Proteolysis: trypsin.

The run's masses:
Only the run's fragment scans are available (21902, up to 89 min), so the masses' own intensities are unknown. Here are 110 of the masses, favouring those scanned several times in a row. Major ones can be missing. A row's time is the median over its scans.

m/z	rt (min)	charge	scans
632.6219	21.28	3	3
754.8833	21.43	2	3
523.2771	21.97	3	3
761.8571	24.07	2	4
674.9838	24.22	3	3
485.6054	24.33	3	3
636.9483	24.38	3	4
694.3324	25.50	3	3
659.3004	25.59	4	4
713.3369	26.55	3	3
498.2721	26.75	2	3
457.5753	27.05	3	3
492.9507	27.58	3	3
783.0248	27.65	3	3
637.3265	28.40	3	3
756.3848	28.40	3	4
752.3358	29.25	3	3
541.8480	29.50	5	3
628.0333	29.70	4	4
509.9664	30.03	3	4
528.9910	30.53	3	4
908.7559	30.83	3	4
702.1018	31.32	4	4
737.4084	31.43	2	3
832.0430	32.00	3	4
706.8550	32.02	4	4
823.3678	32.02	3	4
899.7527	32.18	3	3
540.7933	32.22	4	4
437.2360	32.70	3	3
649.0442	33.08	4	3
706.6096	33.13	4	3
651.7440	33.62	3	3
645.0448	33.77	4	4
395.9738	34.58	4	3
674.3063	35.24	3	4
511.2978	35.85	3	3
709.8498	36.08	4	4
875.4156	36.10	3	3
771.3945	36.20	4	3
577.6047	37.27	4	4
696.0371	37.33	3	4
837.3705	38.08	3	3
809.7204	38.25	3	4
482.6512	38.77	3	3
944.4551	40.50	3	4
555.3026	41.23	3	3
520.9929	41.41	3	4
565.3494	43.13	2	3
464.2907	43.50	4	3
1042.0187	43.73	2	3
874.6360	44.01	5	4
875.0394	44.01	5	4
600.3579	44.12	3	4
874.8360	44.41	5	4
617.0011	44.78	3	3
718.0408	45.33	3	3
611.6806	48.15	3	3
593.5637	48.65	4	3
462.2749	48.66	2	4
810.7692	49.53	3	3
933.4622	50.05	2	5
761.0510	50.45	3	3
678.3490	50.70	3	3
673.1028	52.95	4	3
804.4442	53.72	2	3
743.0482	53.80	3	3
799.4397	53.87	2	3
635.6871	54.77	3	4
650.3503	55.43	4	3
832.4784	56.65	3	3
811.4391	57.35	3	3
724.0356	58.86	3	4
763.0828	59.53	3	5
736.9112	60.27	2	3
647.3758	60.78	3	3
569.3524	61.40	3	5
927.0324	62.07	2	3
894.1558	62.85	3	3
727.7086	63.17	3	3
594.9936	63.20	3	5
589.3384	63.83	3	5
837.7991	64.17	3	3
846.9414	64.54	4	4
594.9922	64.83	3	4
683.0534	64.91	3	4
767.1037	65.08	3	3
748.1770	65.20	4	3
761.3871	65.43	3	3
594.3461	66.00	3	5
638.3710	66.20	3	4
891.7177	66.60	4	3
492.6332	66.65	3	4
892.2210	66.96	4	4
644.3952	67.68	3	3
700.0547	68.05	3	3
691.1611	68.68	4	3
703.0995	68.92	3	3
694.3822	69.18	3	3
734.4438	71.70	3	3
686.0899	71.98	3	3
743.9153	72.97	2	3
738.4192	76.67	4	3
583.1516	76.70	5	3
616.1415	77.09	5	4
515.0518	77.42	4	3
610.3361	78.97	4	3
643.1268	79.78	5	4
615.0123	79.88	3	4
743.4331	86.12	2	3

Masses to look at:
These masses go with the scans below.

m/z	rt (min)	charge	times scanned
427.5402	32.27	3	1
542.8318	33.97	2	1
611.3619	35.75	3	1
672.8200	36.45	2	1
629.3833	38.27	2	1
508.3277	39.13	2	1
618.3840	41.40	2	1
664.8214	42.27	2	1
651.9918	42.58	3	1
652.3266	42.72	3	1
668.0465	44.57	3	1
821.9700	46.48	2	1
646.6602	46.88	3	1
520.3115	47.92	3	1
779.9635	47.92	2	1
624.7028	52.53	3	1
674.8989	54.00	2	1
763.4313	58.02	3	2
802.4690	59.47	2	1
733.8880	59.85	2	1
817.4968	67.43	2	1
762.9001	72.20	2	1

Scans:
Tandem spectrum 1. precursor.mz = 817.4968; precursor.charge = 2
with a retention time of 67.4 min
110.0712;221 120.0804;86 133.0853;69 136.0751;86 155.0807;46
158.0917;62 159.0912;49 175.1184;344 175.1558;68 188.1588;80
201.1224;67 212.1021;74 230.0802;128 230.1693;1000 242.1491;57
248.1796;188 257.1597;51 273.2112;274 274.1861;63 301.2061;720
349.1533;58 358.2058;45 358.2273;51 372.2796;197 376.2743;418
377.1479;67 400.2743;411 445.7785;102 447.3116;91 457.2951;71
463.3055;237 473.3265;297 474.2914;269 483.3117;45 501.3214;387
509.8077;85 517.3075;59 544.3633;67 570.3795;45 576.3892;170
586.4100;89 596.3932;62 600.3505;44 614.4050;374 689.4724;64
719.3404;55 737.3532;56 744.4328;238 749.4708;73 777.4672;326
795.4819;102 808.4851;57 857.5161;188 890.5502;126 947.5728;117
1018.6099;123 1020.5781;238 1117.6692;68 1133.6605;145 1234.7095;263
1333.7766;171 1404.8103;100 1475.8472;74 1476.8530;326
Fragment ions: 175.12 y1 +R | 274.19 y2 +V | 517.31 y5 +AAT | 744.43 y8 +GAV | 857.52 y9 +L | 1020.58 y10 +Y | 1133.66 y11 +L | 1234.71 y12 +T | 1333.78 y13 +V | 301.21 b1 +[+229.1629]-A | 400.27 b2 +V | 501.32 b3 +T | 614.41 b4 +L | 777.47 b5 +Y | 890.55 b6 +L | 947.57 b7 +G | 1018.61 b8 +A | 1117.67 b9 +V | 158.09 y1-NH3 | 257.16 y2-NH3 | 358.21 y3-NH3 | 483.31 b3-H2O | 596.39 b4-H2O | 273.21 a1 | 372.28 a2 | 473.33 a3 | 586.41 a4 | 749.47 a5 | 808.49 parent-H2O^2 | 201.12 internal VT | 242.15 internal LGA | 136.08 imm(Y) | 230.17 intact tag
Putative peptide: [+229.1629]-AVTLYLGAVAATVR
Chance of being right: 99%
Alternative assignments: n/a

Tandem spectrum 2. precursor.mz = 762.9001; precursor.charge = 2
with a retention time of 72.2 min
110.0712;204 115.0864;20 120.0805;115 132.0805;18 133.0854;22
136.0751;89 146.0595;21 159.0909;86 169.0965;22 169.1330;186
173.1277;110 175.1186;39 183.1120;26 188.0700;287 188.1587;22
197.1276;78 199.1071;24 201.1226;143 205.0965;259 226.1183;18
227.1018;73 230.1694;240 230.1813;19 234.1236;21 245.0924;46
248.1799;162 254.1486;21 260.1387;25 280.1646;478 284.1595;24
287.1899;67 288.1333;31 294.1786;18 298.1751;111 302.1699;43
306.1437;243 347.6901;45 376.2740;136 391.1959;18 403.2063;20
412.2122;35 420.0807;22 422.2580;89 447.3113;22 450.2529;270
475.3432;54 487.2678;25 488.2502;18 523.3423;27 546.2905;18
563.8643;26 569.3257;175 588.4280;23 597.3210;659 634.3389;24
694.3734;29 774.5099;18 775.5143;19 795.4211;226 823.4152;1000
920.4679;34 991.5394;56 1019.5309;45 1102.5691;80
Fragment ions: none made
Putative peptide: unassigned

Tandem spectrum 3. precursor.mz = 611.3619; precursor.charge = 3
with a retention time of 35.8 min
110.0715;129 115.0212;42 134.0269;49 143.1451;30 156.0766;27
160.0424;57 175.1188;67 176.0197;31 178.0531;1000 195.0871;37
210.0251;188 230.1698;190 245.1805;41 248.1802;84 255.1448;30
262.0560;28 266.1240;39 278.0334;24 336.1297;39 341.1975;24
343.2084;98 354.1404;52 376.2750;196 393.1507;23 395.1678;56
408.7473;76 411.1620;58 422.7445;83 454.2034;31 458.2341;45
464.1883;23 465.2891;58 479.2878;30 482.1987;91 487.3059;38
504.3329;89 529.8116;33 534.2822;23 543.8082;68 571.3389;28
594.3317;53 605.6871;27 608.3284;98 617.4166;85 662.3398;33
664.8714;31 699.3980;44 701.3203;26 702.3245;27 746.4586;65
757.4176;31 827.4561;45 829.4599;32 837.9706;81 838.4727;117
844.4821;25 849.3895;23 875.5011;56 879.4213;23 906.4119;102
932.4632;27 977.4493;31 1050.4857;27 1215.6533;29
Fragment ions: 376.28 y1 +K[+229.1629] | 504.33 y2 +Q | 617.42 y3 +L | 746.46 y4 +E | 875.50 y5 +E | 844.48 b5 | 422.74 b5^2 | 479.29 b6^2 +I | 543.81 b7^2 +E | 1215.65 b8 +E | 608.33 b8^2 | 664.87 b9^2 +L | 487.31 y2-NH3 | 571.34 b3-NH3 | 699.40 b4-NH3 | 827.46 b5-NH3 | 605.69 parent-NH3^3 | 230.17 intact tag
Putative peptide: [+229.1629]-TRTQQIEELQK[+229.1629]
Chance of being right: 99%
Alternative assignments: n/a

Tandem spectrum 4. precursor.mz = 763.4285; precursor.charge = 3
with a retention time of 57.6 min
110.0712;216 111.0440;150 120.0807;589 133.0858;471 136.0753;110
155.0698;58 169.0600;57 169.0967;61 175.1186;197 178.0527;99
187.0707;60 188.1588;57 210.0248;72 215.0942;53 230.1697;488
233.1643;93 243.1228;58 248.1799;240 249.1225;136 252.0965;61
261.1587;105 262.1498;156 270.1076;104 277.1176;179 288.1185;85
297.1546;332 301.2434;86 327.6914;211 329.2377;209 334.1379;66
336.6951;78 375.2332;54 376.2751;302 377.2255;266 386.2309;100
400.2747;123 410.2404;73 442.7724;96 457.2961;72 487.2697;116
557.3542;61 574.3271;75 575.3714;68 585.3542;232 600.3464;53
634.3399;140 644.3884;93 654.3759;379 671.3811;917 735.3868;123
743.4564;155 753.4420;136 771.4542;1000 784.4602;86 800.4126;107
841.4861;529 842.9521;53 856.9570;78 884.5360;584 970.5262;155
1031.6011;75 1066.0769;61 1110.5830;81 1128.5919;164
Fragment ions: 175.12 y1 +R | 262.15 y2 +S | 375.23 y3 +I | 574.33 y5 +AQ | 671.38 y6 +P | 784.46 y7 +L | 841.49 y8 +G | 970.53 y9 +E | 1128.59 y11 +GT | 329.24 b1 +[+229.1629]-V | 400.27 b2 +A | 457.30 b3 +G | 585.35 b4 +Q | 771.45 b6 +SV | 884.54 b7 +I | 1031.60 b8 +F | 1110.58 y11-H2O | 800.41 y15-NH3^2 | 654.38 b5-H2O | 753.44 b6-H2O | 301.24 a1 | 743.46 a6 | 169.06 internal EG-H2O | 169.10 internal PA | 187.07 internal EG | 233.16 internal IF-CO | 249.12 internal FE-CO | 261.16 internal IF | 270.11 internal EGT-H2O | 277.12 internal FE | 288.12 internal EGT | 297.15 internal PAQ | 334.14 internal FEG | 410.24 internal LPAQ | 120.08 imm(F) | 230.17 intact tag
Putative peptide: [+229.1629]-VAGQSVIFEGTEGLPAQISR
Chance of being right: 90%
Alternative assignments: n/a

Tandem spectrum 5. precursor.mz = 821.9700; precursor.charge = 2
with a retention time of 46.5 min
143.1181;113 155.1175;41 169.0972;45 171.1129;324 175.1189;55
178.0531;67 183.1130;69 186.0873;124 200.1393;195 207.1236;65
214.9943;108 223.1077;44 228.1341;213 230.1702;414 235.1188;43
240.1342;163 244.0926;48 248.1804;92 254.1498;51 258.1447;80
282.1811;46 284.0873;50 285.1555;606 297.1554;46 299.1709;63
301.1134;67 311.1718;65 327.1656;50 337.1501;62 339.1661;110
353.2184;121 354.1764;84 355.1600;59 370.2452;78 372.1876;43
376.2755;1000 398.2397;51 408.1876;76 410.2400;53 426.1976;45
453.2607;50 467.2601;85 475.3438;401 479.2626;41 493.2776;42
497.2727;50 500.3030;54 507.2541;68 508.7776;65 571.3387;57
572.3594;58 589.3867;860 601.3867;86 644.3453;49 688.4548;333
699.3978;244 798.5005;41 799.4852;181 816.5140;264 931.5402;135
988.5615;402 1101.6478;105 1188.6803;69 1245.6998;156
Fragment ions: 376.28 y1 +K[+229.1629] | 475.34 y2 +V | 589.39 y3 +N | 688.45 y4 +V | 816.51 y5 +Q | 931.54 y6 +D | 988.56 y7 +G | 1101.65 y8 +L | 1188.68 y9 +S | 1245.70 y10 +G | 171.11 b2 +VA | 285.16 b3 +N | 398.24 b4 +L | 572.36 y3-NH3 | 799.49 y5-NH3 | 143.12 a2 | 370.25 a4 | 186.09 internal AN | 200.14 internal NL-CO | 228.13 internal NL | 240.13 internal LGS-H2O | 244.09 internal DQ | 258.14 internal LGS | 299.17 internal ANL | 301.11 internal GDQ | 372.19 internal NLGS | 230.17 intact tag
Putative peptide: VANLGSLGDQVNVK[+229.1629]
Chance of being right: 99%
Alternative assignments: n/a

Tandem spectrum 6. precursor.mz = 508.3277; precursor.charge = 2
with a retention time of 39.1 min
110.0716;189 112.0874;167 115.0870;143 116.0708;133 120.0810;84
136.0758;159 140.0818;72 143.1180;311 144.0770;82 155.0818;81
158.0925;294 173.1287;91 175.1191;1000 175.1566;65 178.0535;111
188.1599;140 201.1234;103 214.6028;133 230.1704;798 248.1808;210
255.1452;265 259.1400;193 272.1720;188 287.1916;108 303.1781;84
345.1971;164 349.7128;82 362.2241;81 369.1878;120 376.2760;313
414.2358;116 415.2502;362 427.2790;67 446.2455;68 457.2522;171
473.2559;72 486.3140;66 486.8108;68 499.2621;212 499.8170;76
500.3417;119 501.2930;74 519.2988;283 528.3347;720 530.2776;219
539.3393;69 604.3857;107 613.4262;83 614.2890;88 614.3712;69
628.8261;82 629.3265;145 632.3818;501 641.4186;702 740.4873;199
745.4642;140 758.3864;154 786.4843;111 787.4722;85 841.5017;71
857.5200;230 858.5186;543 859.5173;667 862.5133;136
Fragment ions: 175.12 y1 +R | 287.19 b1 +[+229.1629]-G | 415.25 b2 +Q | 528.33 b3 +L | 641.42 b4 +L | 740.49 b5 +V | 158.09 y1-NH3 | 259.14 y2-NH3 | 500.34 a3 | 613.43 a4 | 499.82 parent-NH3^2 | 112.09 imm(R-NH3) | 230.17 intact tag
Putative peptide: [+229.1629]-GQLLVTR
Chance of being right: 98%
Alternative assignments: n/a

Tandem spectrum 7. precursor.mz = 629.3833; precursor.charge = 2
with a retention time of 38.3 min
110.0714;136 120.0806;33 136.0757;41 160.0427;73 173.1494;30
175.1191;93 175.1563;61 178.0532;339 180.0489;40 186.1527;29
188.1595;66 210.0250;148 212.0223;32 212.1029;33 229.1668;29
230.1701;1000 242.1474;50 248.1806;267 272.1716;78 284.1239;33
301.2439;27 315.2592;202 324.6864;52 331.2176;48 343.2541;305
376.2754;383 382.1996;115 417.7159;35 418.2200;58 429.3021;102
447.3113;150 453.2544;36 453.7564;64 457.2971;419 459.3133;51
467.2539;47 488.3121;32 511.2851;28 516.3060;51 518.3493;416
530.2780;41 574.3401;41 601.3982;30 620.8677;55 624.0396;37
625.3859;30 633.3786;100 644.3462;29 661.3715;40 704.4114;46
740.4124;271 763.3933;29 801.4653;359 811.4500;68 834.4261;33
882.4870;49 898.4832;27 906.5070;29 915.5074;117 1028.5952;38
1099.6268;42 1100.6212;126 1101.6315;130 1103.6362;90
Fragment ions: 376.28 y1 +K[+229.1629] | 447.31 y2 +A | 518.35 y3 +A | 633.38 y4 +D | 704.41 y5 +A | 801.47 y6 +P | 915.51 y7 +N | 343.25 b1 +[+229.1629]-L | 457.30 b2 +N | 625.39 b4 +PA | 740.41 b5 +D | 811.45 b6 +A | 882.49 b7 +A | 898.48 y7-NH3 | 315.26 a1 | 429.30 a2 | 620.87 parent-NH3^2 | 212.10 internal NP | 284.12 internal PAD | 230.17 intact tag
Putative peptide: [+229.1629]-LNPADAAK[+229.1629]
Chance of being right: 99%
Alternative assignments: n/a

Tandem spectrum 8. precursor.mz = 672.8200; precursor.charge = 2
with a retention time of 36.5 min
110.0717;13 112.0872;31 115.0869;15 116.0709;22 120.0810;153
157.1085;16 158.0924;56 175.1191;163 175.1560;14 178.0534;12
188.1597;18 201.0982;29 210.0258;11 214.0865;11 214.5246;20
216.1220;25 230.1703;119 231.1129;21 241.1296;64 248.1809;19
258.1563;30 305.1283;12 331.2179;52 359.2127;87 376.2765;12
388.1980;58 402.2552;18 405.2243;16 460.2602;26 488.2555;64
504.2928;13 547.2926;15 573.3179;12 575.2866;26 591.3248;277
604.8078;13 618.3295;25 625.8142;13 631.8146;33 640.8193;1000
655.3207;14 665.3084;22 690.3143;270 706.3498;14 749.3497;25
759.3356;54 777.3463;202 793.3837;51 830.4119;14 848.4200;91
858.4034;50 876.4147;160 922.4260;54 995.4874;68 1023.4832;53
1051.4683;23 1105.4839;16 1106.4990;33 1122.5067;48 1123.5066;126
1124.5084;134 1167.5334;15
Fragment ions: 175.12 y1 +R | 655.32 y5 | 359.21 b1 +[+229.1629]-E | 488.26 b2 +E | 575.29 b3 +S | 690.31 b4 +D | 777.35 b5 +S | 876.41 b6 +V | 1023.48 b7 +F | 157.11 y1-H2O | 158.09 y1-NH3 | 258.16 y2-CH4SO | 305.13 y2-NH3 | 405.22 y3-CH4SO | 504.29 y4-CH4SO | 591.32 y5-CH4SO | 706.35 y6-CH4SO | 793.38 y7-CH4SO | 922.43 y8-CH4SO | 759.34 b5-H2O | 858.40 b6-H2O | 331.22 a1 | 460.26 a2 | 547.29 a3 | 749.35 a5 | 848.42 a6 | 995.49 a7 | 640.82 parent-CH4SO^2 | 112.09 imm(R-NH3) | 120.08 imm(F) | 230.17 intact tag
Putative peptide: [+229.1629]-EESDSVFM[+15.9949]R
Chance of being right: 99%
Alternative assignments: n/a

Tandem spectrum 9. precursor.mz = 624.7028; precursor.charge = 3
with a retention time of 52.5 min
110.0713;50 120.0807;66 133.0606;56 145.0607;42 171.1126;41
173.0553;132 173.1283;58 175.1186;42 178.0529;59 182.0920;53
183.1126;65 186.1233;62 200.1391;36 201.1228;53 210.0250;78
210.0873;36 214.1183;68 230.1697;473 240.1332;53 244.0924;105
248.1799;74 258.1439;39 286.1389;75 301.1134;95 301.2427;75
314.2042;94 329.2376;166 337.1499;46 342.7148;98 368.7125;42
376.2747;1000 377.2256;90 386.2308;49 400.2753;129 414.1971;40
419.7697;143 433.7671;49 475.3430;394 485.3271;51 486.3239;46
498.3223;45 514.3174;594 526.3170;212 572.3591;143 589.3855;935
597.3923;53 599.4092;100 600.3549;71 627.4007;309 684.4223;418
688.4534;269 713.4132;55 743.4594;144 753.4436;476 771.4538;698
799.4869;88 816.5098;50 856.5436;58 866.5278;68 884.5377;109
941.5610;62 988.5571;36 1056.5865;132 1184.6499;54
Compared with scan 5, this peptide measures about 229.16 Da heavier. Recurring here: scan 5's y1, y2, y3, y4, y5 and y7. Moved by the same mass: scan 5's b2 to 400.28, b3 to 514.32, b4 to 627.40.
Fragment ions: 376.27 y1 +K[+229.1629] | 475.34 y2 +V | 589.39 y3 +N | 688.45 y4 +V | 816.51 y5 +Q | 988.56 y7 +GD | 329.24 b1 +[+229.1629]-V | 400.28 b2 +A | 514.32 b3 +N | 627.40 b4 +L | 684.42 b5 +G | 771.45 b6 +S | 884.54 b7 +L | 941.56 b8 +G | 1056.59 b9 +D | 1184.65 b10 +Q | 572.36 y3-NH3 | 799.49 y5-NH3 | 753.44 b6-H2O | 866.53 b7-H2O | 301.24 a1 | 486.32 a3 | 599.41 a4 | 743.46 a6 | 856.54 a7 | 145.06 internal GS | 171.11 internal LG | 173.06 internal GD | 173.13 internal SL-CO | 183.11 internal SL-H2O | 186.12 internal VN-CO | 201.12 internal SL | 214.12 internal VN | 240.13 internal LGS-H2O | 244.09 internal DQ | 258.14 internal LGS | 286.14 internal LGD | 301.11 internal GDQ | 414.20 internal LGDQ | 230.17 intact tag
Putative peptide: [+229.1629]-VANLGSLGDQVNVK[+229.1629]
Chance of being right: 99%
Alternative assignments: n/a

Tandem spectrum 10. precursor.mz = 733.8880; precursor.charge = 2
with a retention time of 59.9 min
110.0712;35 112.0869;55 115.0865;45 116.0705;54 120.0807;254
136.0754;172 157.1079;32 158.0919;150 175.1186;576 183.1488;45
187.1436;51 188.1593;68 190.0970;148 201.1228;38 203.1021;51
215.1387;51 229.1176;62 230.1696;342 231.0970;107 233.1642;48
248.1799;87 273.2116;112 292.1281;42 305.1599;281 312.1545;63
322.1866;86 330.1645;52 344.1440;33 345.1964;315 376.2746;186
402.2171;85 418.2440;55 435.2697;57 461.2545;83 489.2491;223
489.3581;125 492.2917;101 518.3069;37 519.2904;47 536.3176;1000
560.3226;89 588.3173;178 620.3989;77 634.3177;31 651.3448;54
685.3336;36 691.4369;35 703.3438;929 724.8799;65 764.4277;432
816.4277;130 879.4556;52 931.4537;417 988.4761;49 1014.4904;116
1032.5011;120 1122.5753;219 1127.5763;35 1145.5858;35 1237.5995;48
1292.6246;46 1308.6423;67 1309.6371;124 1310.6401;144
Fragment ions: 175.12 y1 +R | 322.19 y2 +F | 435.27 y3 +L | 536.32 y4 +T | 651.34 y5 +D | 764.43 y6 +I | 879.46 y7 +D | 1122.58 y10 +GSV | 345.20 b1 +[+229.1629]-D | 402.22 b2 +G | 489.25 b3 +S | 588.32 b4 +V | 703.34 b5 +D | 816.43 b6 +I | 931.45 b7 +D | 1032.50 b8 +T | 1145.59 b9 +L | 157.11 y1-H2O | 158.09 y1-NH3 | 305.16 y2-NH3 | 418.24 y3-NH3 | 518.31 y4-H2O | 519.29 y4-NH3 | 634.32 y5-NH3 | 685.33 b5-H2O | 1014.49 b8-H2O | 1127.58 b9-H2O | 461.25 a3 | 560.32 a4 | 724.88 parent-H2O^2 | 187.14 internal TL-CO | 201.12 internal DI-CO | 215.14 internal TL | 229.12 internal DI | 312.15 internal IDT-H2O | 330.16 internal IDT | 344.14 internal DID | 112.09 imm(R-NH3) | 120.08 imm(F) | 230.17 intact tag
Putative peptide: [+229.1629]-DGSVDIDTLFR
Chance of being right: 99%
Alternative assignments: n/a

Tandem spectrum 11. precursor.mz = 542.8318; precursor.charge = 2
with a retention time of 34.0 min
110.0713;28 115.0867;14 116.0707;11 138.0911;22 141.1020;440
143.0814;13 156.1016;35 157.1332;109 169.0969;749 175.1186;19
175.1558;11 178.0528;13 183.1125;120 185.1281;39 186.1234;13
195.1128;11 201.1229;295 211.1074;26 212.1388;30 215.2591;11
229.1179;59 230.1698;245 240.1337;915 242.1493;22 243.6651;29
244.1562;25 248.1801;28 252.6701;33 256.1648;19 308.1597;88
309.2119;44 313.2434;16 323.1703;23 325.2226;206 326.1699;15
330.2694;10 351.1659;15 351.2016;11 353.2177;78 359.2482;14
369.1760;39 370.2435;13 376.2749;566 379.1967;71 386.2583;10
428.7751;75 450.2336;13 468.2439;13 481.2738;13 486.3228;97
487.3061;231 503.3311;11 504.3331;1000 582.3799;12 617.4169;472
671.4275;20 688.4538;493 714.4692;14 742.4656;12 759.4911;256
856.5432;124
Fragment ions: 376.27 y1 +K[+229.1629] | 504.33 y2 +Q | 617.42 y3 +I | 688.45 y4 +A | 759.49 y5 +A | 856.54 y6 +P | 428.78 y6^2 | 229.12 b2 +EV | 326.17 b3 +P | 468.24 b5 +AA | 359.25 y1-NH3 | 486.32 y2-H2O | 487.31 y2-NH3 | 671.43 y4-NH3 | 742.47 y5-NH3 | 211.11 b2-H2O | 308.16 b3-H2O | 379.20 b4-H2O | 450.23 b5-H2O | 201.12 a2 | 115.09 internal AA-CO | 141.10 internal PA-CO | 143.08 internal AA | 157.13 internal AI-CO | 169.10 internal PA | 185.13 internal AI | 240.13 internal PAA | 242.15 internal IQ | 256.16 internal AAI | 353.22 internal PAAI | 481.27 internal PAAIQ | 230.17 intact tag
Putative peptide: EVPAAIQK[+229.1629]
Chance of being right: 99%
Alternative assignments: n/a

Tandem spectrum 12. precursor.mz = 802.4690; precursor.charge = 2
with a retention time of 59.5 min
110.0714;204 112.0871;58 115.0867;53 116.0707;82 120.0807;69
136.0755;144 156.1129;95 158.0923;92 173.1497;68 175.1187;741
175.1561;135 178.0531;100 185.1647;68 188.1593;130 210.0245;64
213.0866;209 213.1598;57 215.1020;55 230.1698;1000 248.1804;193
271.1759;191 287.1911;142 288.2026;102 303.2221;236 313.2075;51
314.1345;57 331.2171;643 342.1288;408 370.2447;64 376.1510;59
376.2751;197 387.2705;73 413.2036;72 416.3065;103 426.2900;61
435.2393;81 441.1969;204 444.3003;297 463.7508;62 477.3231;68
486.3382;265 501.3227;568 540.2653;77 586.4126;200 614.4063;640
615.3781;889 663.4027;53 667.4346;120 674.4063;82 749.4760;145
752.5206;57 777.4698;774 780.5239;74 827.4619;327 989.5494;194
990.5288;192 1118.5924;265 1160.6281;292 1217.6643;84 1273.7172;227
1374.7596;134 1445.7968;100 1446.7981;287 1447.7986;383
Fragment ions: 175.12 y1 +R | 288.20 y2 +L | 387.27 y3 +V | 486.34 y4 +V | 615.38 y5 +E | 827.46 y7 +PD | 990.53 y8 +Y | 1160.63 y10 +GL | 1273.72 y11 +L | 331.22 b1 +[+229.1629]-T | 444.30 b2 +L | 501.32 b3 +G | 614.41 b4 +L | 777.47 b5 +Y | 989.55 b7 +PD | 1118.59 b8 +E | 1217.66 b9 +V | 158.09 y1-NH3 | 271.18 y2-NH3 | 370.24 y3-NH3 | 426.29 b2-H2O | 303.22 a1 | 416.31 a2 | 586.41 a4 | 749.48 a5 | 185.16 internal VL-CO | 213.09 internal PD | 213.16 internal VL | 342.13 internal PDE | 376.15 internal YPD | 441.20 internal PDEV | 540.27 internal PDEVV | 112.09 imm(R-NH3) | 136.08 imm(Y) | 230.17 intact tag
Putative peptide: [+229.1629]-TLGLYPDEVVLR
Chance of being right: 99%
Alternative assignments: n/a

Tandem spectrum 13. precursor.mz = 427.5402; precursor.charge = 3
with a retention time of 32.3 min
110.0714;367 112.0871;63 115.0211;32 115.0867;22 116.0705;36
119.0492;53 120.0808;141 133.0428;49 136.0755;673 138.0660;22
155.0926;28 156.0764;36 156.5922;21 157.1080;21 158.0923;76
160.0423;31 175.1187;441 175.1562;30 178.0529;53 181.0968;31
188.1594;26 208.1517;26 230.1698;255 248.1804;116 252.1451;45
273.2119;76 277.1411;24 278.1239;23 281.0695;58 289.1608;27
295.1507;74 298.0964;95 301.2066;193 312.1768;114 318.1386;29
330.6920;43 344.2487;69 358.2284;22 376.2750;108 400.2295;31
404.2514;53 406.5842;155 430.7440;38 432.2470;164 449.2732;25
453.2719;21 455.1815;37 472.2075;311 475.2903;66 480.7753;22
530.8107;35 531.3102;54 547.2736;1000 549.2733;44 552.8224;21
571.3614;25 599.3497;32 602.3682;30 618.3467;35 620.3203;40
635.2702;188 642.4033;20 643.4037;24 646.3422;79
Fragment ions: 175.12 y1 +R | 312.18 y2 +H | 156.59 y2^2 | 472.21 y3 +C[+57.0215] | 635.27 y4 +Y | 318.14 y4^2 | 301.21 b1 +[+229.1629]-A | 432.25 b2 +M | 547.27 b3 +D | 646.34 b4 +V | 157.11 y1-H2O | 158.09 y1-NH3 | 295.15 y2-NH3 | 455.18 y3-NH3 | 273.21 a1 | 404.25 a2 | 618.35 a4 | 298.10 internal C[+57.0215]H | 110.07 imm(H) | 112.09 imm(R-NH3) | 133.04 imm(C(cam)) | 136.08 imm(Y) | 230.17 intact tag
Putative peptide: [+229.1629]-AMDVYC[+57.0215]HR
Chance of being right: 99%
Alternative assignments: n/a

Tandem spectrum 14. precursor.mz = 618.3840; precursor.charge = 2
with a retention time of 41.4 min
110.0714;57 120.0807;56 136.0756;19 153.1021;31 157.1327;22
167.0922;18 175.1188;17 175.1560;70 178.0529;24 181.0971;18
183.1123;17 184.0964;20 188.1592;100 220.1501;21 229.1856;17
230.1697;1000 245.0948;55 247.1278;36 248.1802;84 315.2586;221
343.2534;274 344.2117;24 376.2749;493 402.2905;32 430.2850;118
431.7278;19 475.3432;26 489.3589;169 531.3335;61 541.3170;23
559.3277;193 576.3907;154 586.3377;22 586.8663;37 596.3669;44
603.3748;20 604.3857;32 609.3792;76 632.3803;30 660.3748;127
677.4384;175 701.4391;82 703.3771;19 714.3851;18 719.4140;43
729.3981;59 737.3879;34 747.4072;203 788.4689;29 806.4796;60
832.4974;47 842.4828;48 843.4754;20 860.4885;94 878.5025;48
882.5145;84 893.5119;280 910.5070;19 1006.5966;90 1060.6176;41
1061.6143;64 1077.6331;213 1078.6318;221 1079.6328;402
Fragment ions: 376.27 y1 +K[+229.1629] | 489.36 y2 +I | 576.39 y3 +S | 677.44 y4 +T | 806.48 y5 +E | 893.51 y6 +S | 343.25 b1 +[+229.1629]-L | 430.29 b2 +S | 559.33 b3 +E | 660.37 b4 +T | 747.41 b5 +S | 860.49 b6 +I | 788.47 y5-H2O | 541.32 b3-H2O | 729.40 b5-H2O | 842.48 b6-H2O | 315.26 a1 | 402.29 a2 | 531.33 a3 | 632.38 a4 | 719.41 a5 | 832.50 a6 | 609.38 parent-H2O^2 | 230.17 intact tag
Putative peptide: [+229.1629]-LSETSIK[+229.1629]
Chance of being right: 99%
Alternative assignments: n/a

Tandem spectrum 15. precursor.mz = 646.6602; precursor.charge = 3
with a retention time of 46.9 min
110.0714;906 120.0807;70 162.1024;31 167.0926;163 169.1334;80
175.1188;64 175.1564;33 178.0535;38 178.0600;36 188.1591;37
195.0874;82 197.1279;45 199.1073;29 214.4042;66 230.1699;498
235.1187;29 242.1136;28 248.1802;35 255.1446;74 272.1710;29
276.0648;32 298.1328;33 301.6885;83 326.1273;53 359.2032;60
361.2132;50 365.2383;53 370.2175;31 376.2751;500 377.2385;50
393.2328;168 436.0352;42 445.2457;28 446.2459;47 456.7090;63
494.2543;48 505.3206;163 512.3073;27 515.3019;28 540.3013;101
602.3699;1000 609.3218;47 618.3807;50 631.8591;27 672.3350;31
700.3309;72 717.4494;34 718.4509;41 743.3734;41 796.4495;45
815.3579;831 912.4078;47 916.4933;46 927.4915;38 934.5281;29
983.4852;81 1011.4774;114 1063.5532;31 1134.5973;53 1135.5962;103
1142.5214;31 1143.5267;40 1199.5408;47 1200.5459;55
Fragment ions: 376.28 y1 +K[+229.1629] | 505.32 y2 +E | 602.37 y3 +P | 301.69 y3^2 | 370.22 y4^2 +H | 796.45 y5 +G | 927.49 y6 +M | 393.23 b1 +[+229.1629]-Y | 540.30 b2 +F | 700.33 b3 +C[+57.0215] | 815.36 b4 +D | 912.41 b5 +P | 1011.48 b6 +V | 1142.52 b7 +M | 1199.54 b8 +G | 361.21 y4-H2O^2 | 365.24 a1 | 512.31 a2 | 672.34 a3 | 983.49 a6 | 167.09 internal GH-CO | 169.13 internal PV-CO | 195.09 internal GH | 197.13 internal PV | 235.12 internal HP | 276.06 internal C[+57.0215]D | 326.13 internal MGH | 110.07 imm(H) | 120.08 imm(F) | 230.17 intact tag | 1143.53 b7 M+1 | 1200.55 b8 M+1
Putative peptide: [+229.1629]-YFC[+57.0215]DPVMGHPEK[+229.1629]
Chance of being right: 99%
Alternative assignments: n/a

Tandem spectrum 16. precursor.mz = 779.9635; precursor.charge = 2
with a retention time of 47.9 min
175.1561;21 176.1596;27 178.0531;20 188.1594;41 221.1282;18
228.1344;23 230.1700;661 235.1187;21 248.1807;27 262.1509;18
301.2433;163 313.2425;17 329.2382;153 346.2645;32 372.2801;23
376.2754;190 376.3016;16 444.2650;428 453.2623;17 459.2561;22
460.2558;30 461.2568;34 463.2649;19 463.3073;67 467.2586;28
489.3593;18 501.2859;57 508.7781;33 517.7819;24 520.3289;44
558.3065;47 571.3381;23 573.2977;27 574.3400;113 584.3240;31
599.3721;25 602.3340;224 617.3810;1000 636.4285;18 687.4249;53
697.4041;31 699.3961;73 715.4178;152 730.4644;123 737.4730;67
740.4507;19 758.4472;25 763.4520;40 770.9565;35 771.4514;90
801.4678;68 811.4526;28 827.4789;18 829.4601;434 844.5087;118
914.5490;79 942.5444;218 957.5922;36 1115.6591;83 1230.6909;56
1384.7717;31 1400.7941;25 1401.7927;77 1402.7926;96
Fragment ions: 376.28 y1 +K[+229.1629] | 463.31 y2 +S | 520.33 y3 +G | 617.38 y4 +P | 730.46 y5 +L | 844.51 y6 +N | 957.59 y7 +I | 1115.66 y9 +GT | 1230.69 y10 +D | 329.24 b1 +[+229.1629]-V | 444.27 b2 +D | 501.29 b3 +G | 602.33 b4 +T | 715.42 b5 +I | 829.46 b6 +N | 942.54 b7 +L | 599.37 y4-H2O | 827.48 y6-NH3 | 584.32 b4-H2O | 697.40 b5-H2O | 811.45 b6-H2O | 301.24 a1 | 574.34 a4 | 687.42 a5 | 801.47 a6 | 914.55 a7 | 770.96 parent-H2O^2 | 771.45 parent-NH3^2 | 228.13 internal IN | 230.17 intact tag
Putative peptide: [+229.1629]-VDGTINLPGSK[+229.1629]
Chance of being right: 99%
Alternative assignments: n/a

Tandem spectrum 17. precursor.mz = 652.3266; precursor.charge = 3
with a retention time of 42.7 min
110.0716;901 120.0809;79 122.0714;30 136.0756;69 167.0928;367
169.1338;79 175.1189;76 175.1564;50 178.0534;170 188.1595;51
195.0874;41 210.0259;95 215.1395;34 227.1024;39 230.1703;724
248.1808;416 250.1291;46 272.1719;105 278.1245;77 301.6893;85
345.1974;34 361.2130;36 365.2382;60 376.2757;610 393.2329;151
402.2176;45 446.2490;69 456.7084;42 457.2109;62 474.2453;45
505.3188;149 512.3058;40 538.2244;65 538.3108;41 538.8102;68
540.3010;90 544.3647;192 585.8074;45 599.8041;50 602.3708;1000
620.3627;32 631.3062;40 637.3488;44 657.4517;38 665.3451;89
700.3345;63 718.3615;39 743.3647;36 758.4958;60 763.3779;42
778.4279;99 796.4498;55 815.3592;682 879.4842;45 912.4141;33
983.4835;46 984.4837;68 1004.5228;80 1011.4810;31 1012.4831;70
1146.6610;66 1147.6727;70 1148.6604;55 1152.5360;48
Fragment ions: 376.28 y1 +K[+229.1629] | 505.32 y2 +E | 602.37 y3 +P | 301.69 y3^2 | 796.45 y5 +GH | 393.23 b1 +[+229.1629]-Y | 540.30 b2 +F | 700.33 b3 +C[+57.0215] | 815.36 b4 +D | 912.41 b5 +P | 1011.48 b6 +V | 361.21 y4-H2O^2 | 879.48 y6-CH4SO | 365.24 a1 | 512.31 a2 | 983.48 a6 | 167.09 internal GH-CO | 195.09 internal GH | 227.10 internal PE | 110.07 imm(H) | 120.08 imm(F) | 136.08 imm(Y) | 230.17 intact tag | 984.48 a6 M+1 | 1012.48 b6 M+1
Putative peptide: [+229.1629]-YFC[+57.0215]DPVM[+15.9949]GHPEK[+229.1629] as its M+1 isotope
Chance of being right: 99%
Alternative assignments: n/a

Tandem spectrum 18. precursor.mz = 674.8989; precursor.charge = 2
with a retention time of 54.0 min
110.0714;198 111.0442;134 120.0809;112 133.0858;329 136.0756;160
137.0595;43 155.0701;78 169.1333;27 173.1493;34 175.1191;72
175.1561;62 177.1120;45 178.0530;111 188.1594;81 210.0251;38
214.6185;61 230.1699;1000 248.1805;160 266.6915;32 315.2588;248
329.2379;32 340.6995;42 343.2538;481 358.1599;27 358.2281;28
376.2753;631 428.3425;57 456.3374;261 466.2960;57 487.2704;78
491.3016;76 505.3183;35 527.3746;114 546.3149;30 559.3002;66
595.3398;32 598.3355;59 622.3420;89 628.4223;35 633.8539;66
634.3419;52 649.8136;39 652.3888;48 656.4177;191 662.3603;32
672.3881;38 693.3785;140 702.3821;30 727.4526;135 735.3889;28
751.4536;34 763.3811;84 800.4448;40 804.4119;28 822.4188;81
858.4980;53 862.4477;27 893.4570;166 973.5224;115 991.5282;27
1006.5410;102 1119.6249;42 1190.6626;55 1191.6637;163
Fragment ions: 376.28 y1 +K[+229.1629] | 491.30 y2 +D | 622.34 y3 +M | 693.38 y4 +A | 822.42 y5 +E | 893.46 y6 +A | 1006.54 y7 +I | 343.25 b1 +[+229.1629]-L | 456.34 b2 +I | 527.37 b3 +A | 656.42 b4 +E | 727.45 b5 +A | 858.50 b6 +M | 973.52 b7 +D | 804.41 y5-H2O | 315.26 a1 | 428.34 a2 | 628.42 a4 | 230.17 intact tag
Putative peptide: [+229.1629]-LIAEAMDK[+229.1629]
Chance of being right: 99%
Alternative assignments: n/a

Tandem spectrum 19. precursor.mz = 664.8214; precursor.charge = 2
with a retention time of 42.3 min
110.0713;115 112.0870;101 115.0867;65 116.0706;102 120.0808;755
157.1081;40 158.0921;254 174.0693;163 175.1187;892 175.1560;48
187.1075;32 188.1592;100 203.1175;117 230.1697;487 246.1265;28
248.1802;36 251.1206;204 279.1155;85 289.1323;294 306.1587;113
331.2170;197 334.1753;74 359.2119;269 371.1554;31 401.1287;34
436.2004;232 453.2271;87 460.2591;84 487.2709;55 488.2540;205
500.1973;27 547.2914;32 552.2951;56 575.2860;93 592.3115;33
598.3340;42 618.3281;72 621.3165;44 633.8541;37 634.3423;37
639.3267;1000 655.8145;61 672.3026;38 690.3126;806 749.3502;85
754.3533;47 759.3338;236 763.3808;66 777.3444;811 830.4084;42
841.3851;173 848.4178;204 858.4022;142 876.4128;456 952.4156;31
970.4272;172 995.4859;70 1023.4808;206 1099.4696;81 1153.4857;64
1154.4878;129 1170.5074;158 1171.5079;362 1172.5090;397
Against scan 8, this peptide measures about 16.00 Da lighter. Shared peaks include that scan's b1, b2, b3, b4, b5, b6, b7 and y1. Shifted by that mass: scan 8's y5 to 639.33.
Fragment ions: 175.12 y1 +R | 306.16 y2 +M | 453.23 y3 +F | 552.30 y4 +V | 639.33 y5 +S | 754.35 y6 +D | 841.39 y7 +S | 970.43 y8 +E | 359.21 b1 +[+229.1629]-E | 488.25 b2 +E | 575.29 b3 +S | 690.31 b4 +D | 777.34 b5 +S | 876.41 b6 +V | 1023.48 b7 +F | 157.11 y1-H2O | 158.09 y1-NH3 | 289.13 y2-NH3 | 436.20 y3-NH3 | 621.32 y5-H2O | 952.42 y8-H2O | 672.30 b4-H2O | 759.33 b5-H2O | 858.40 b6-H2O | 331.22 a1 | 460.26 a2 | 547.29 a3 | 749.35 a5 | 848.42 a6 | 995.49 a7 | 655.81 parent-H2O^2 | 187.11 internal SV | 251.12 internal FM-CO | 279.12 internal FM | 334.18 internal SVF | 112.09 imm(R-NH3) | 120.08 imm(F) | 230.17 intact tag
Putative peptide: [+229.1629]-EESDSVFMR
Chance of being right: 99%
Alternative assignments: n/a

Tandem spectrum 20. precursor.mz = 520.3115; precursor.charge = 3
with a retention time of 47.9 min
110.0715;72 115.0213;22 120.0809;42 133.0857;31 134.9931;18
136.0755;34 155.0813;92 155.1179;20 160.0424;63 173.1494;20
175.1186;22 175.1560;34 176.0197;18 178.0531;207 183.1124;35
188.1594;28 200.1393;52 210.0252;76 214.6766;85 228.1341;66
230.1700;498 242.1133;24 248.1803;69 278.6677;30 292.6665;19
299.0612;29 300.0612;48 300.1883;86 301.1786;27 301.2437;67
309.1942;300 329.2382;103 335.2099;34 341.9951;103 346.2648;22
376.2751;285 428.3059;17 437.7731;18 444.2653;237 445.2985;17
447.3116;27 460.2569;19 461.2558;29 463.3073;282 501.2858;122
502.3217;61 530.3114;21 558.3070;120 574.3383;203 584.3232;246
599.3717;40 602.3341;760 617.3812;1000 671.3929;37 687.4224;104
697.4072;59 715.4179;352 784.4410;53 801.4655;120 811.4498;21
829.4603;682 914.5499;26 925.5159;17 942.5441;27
The same neutral mass as scan 16, in a different charge state and at about the same time. The peaks in common include that scan's b3, b4, b5, b6, b7, y1, y2 and y4.
Fragment ions: 376.28 y1 +K[+229.1629] | 463.31 y2 +S | 617.38 y4 +PG | 309.19 y4^2 | 329.24 b1 +[+229.1629]-V | 444.27 b2 +D | 501.29 b3 +G | 602.33 b4 +T | 715.42 b5 +I | 829.46 b6 +N | 942.54 b7 +L | 445.30 y2-H2O | 502.32 y3-H2O | 599.37 y4-H2O | 300.19 y4-H2O^2 | 584.32 b4-H2O | 697.41 b5-H2O | 811.45 b6-H2O | 925.52 b7-NH3 | 301.24 a1 | 574.34 a4 | 687.42 a5 | 801.47 a6 | 914.55 a7 | 155.08 internal PG | 200.14 internal IN-CO | 228.13 internal IN | 242.11 internal PGS | 230.17 intact tag
Putative peptide: [+229.1629]-VDGTINLPGSK[+229.1629]
Chance of being right: 99%
Alternative assignments: n/a

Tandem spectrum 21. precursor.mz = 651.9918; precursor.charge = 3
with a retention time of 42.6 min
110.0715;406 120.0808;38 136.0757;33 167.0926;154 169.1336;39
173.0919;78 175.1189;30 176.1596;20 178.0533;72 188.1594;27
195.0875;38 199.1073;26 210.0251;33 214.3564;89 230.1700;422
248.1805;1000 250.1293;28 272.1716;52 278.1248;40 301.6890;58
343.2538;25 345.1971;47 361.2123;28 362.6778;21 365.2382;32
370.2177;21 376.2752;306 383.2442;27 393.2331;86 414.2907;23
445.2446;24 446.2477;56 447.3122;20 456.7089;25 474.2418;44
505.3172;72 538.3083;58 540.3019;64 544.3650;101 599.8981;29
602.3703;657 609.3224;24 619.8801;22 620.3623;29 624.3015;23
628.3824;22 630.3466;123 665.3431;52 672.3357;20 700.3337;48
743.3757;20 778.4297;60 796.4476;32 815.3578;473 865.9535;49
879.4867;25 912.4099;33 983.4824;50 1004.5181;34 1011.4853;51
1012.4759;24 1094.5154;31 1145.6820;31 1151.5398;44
Relative to scan 15, this peptide measures about 15.99 Da heavier. The peaks in common include scan 15's b5, b6, y1, y2, y3, y3^2, y4^2 and y5.
Fragment ions: 376.28 y1 +K[+229.1629] | 505.32 y2 +E | 602.37 y3 +P | 301.69 y3^2 | 370.22 y4^2 +H | 796.45 y5 +G | 393.23 b1 +[+229.1629]-Y | 540.30 b2 +F | 700.33 b3 +C[+57.0215] | 815.36 b4 +D | 912.41 b5 +P | 1011.49 b6 +V | 361.21 y4-H2O^2 | 879.49 y6-CH4SO | 1094.52 b7-CH4SO | 1151.54 b8-CH4SO | 365.24 a1 | 672.34 a3 | 983.48 a6 | 167.09 internal GH-CO | 195.09 internal GH | 110.07 imm(H) | 120.08 imm(F) | 136.08 imm(Y) | 230.17 intact tag
Putative peptide: [+229.1629]-YFC[+57.0215]DPVM[+15.9949]GHPEK[+229.1629]
Chance of being right: 99%
Alternative assignments: n/a

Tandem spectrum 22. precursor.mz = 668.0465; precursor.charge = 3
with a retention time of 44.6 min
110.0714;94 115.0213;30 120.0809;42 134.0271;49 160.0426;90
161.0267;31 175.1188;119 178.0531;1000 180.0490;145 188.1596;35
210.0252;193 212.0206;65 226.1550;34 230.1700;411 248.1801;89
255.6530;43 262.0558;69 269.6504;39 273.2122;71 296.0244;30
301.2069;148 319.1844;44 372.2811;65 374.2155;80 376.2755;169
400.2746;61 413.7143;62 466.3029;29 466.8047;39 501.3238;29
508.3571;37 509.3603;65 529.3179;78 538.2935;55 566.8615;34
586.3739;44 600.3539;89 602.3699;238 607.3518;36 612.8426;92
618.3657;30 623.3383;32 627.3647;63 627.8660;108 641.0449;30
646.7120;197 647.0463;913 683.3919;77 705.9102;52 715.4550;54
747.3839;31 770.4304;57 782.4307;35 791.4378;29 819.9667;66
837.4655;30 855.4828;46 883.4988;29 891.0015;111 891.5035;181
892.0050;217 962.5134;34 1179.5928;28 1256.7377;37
Fragment ions: 376.28 y1 +K[+229.1629] | 602.37 y3 +PE | 715.46 y4 +I | 301.21 b1 +[+229.1629]-A | 400.27 b2 +V | 529.32 b3 +E | 600.35 b4 +A | 747.38 b5 +M[+15.9949] | 683.39 b5-CH4SO | 837.47 b7-CH4SO | 273.21 a1 | 372.28 a2 | 501.32 a3 | 646.71 parent-CH4SO^3 | 230.17 intact tag
Putative peptide: [+229.1629]-AVEAM[+15.9949]PGVMRIPEK[+229.1629]
Chance of being right: 90%
Alternative assignments: [+229.1629]-AVEAMPGVM[+15.9949]RIPEK[+229.1629] (prob. 10%)
The peaks do not settle the modification site.

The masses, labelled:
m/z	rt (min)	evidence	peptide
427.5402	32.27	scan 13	[+229.1629]-AMDVYC[+57.0215]HR
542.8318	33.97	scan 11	EVPAAIQK[+229.1629]
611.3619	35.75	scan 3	[+229.1629]-TRTQQIEELQK[+229.1629]
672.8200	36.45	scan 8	[+229.1629]-EESDSVFM[+15.9949]R
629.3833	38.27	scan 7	[+229.1629]-LNPADAAK[+229.1629]
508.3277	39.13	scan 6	[+229.1629]-GQLLVTR
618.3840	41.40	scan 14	[+229.1629]-LSETSIK[+229.1629]
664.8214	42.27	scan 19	[+229.1629]-EESDSVFMR
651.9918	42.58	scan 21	[+229.1629]-YFC[+57.0215]DPVM[+15.9949]GHPEK[+229.1629]
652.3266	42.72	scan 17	[+229.1629]-YFC[+57.0215]DPVM[+15.9949]GHPEK[+229.1629] as its M+1 isotope
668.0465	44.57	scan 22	[+229.1629]-AVEAM[+15.9949]PGVMRIPEK[+229.1629] (site uncertain)
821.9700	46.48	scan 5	VANLGSLGDQVNVK[+229.1629]
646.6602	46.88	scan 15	[+229.1629]-YFC[+57.0215]DPVMGHPEK[+229.1629]
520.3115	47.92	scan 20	[+229.1629]-VDGTINLPGSK[+229.1629]
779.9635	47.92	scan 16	[+229.1629]-VDGTINLPGSK[+229.1629]
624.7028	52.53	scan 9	[+229.1629]-VANLGSLGDQVNVK[+229.1629]
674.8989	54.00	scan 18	[+229.1629]-LIAEAMDK[+229.1629]
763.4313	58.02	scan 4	[+229.1629]-VAGQSVIFEGTEGLPAQISR
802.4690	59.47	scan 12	[+229.1629]-TLGLYPDEVVLR
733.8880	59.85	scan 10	[+229.1629]-DGSVDIDTLFR
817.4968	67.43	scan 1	[+229.1629]-AVTLYLGAVAATVR
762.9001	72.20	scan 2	unassigned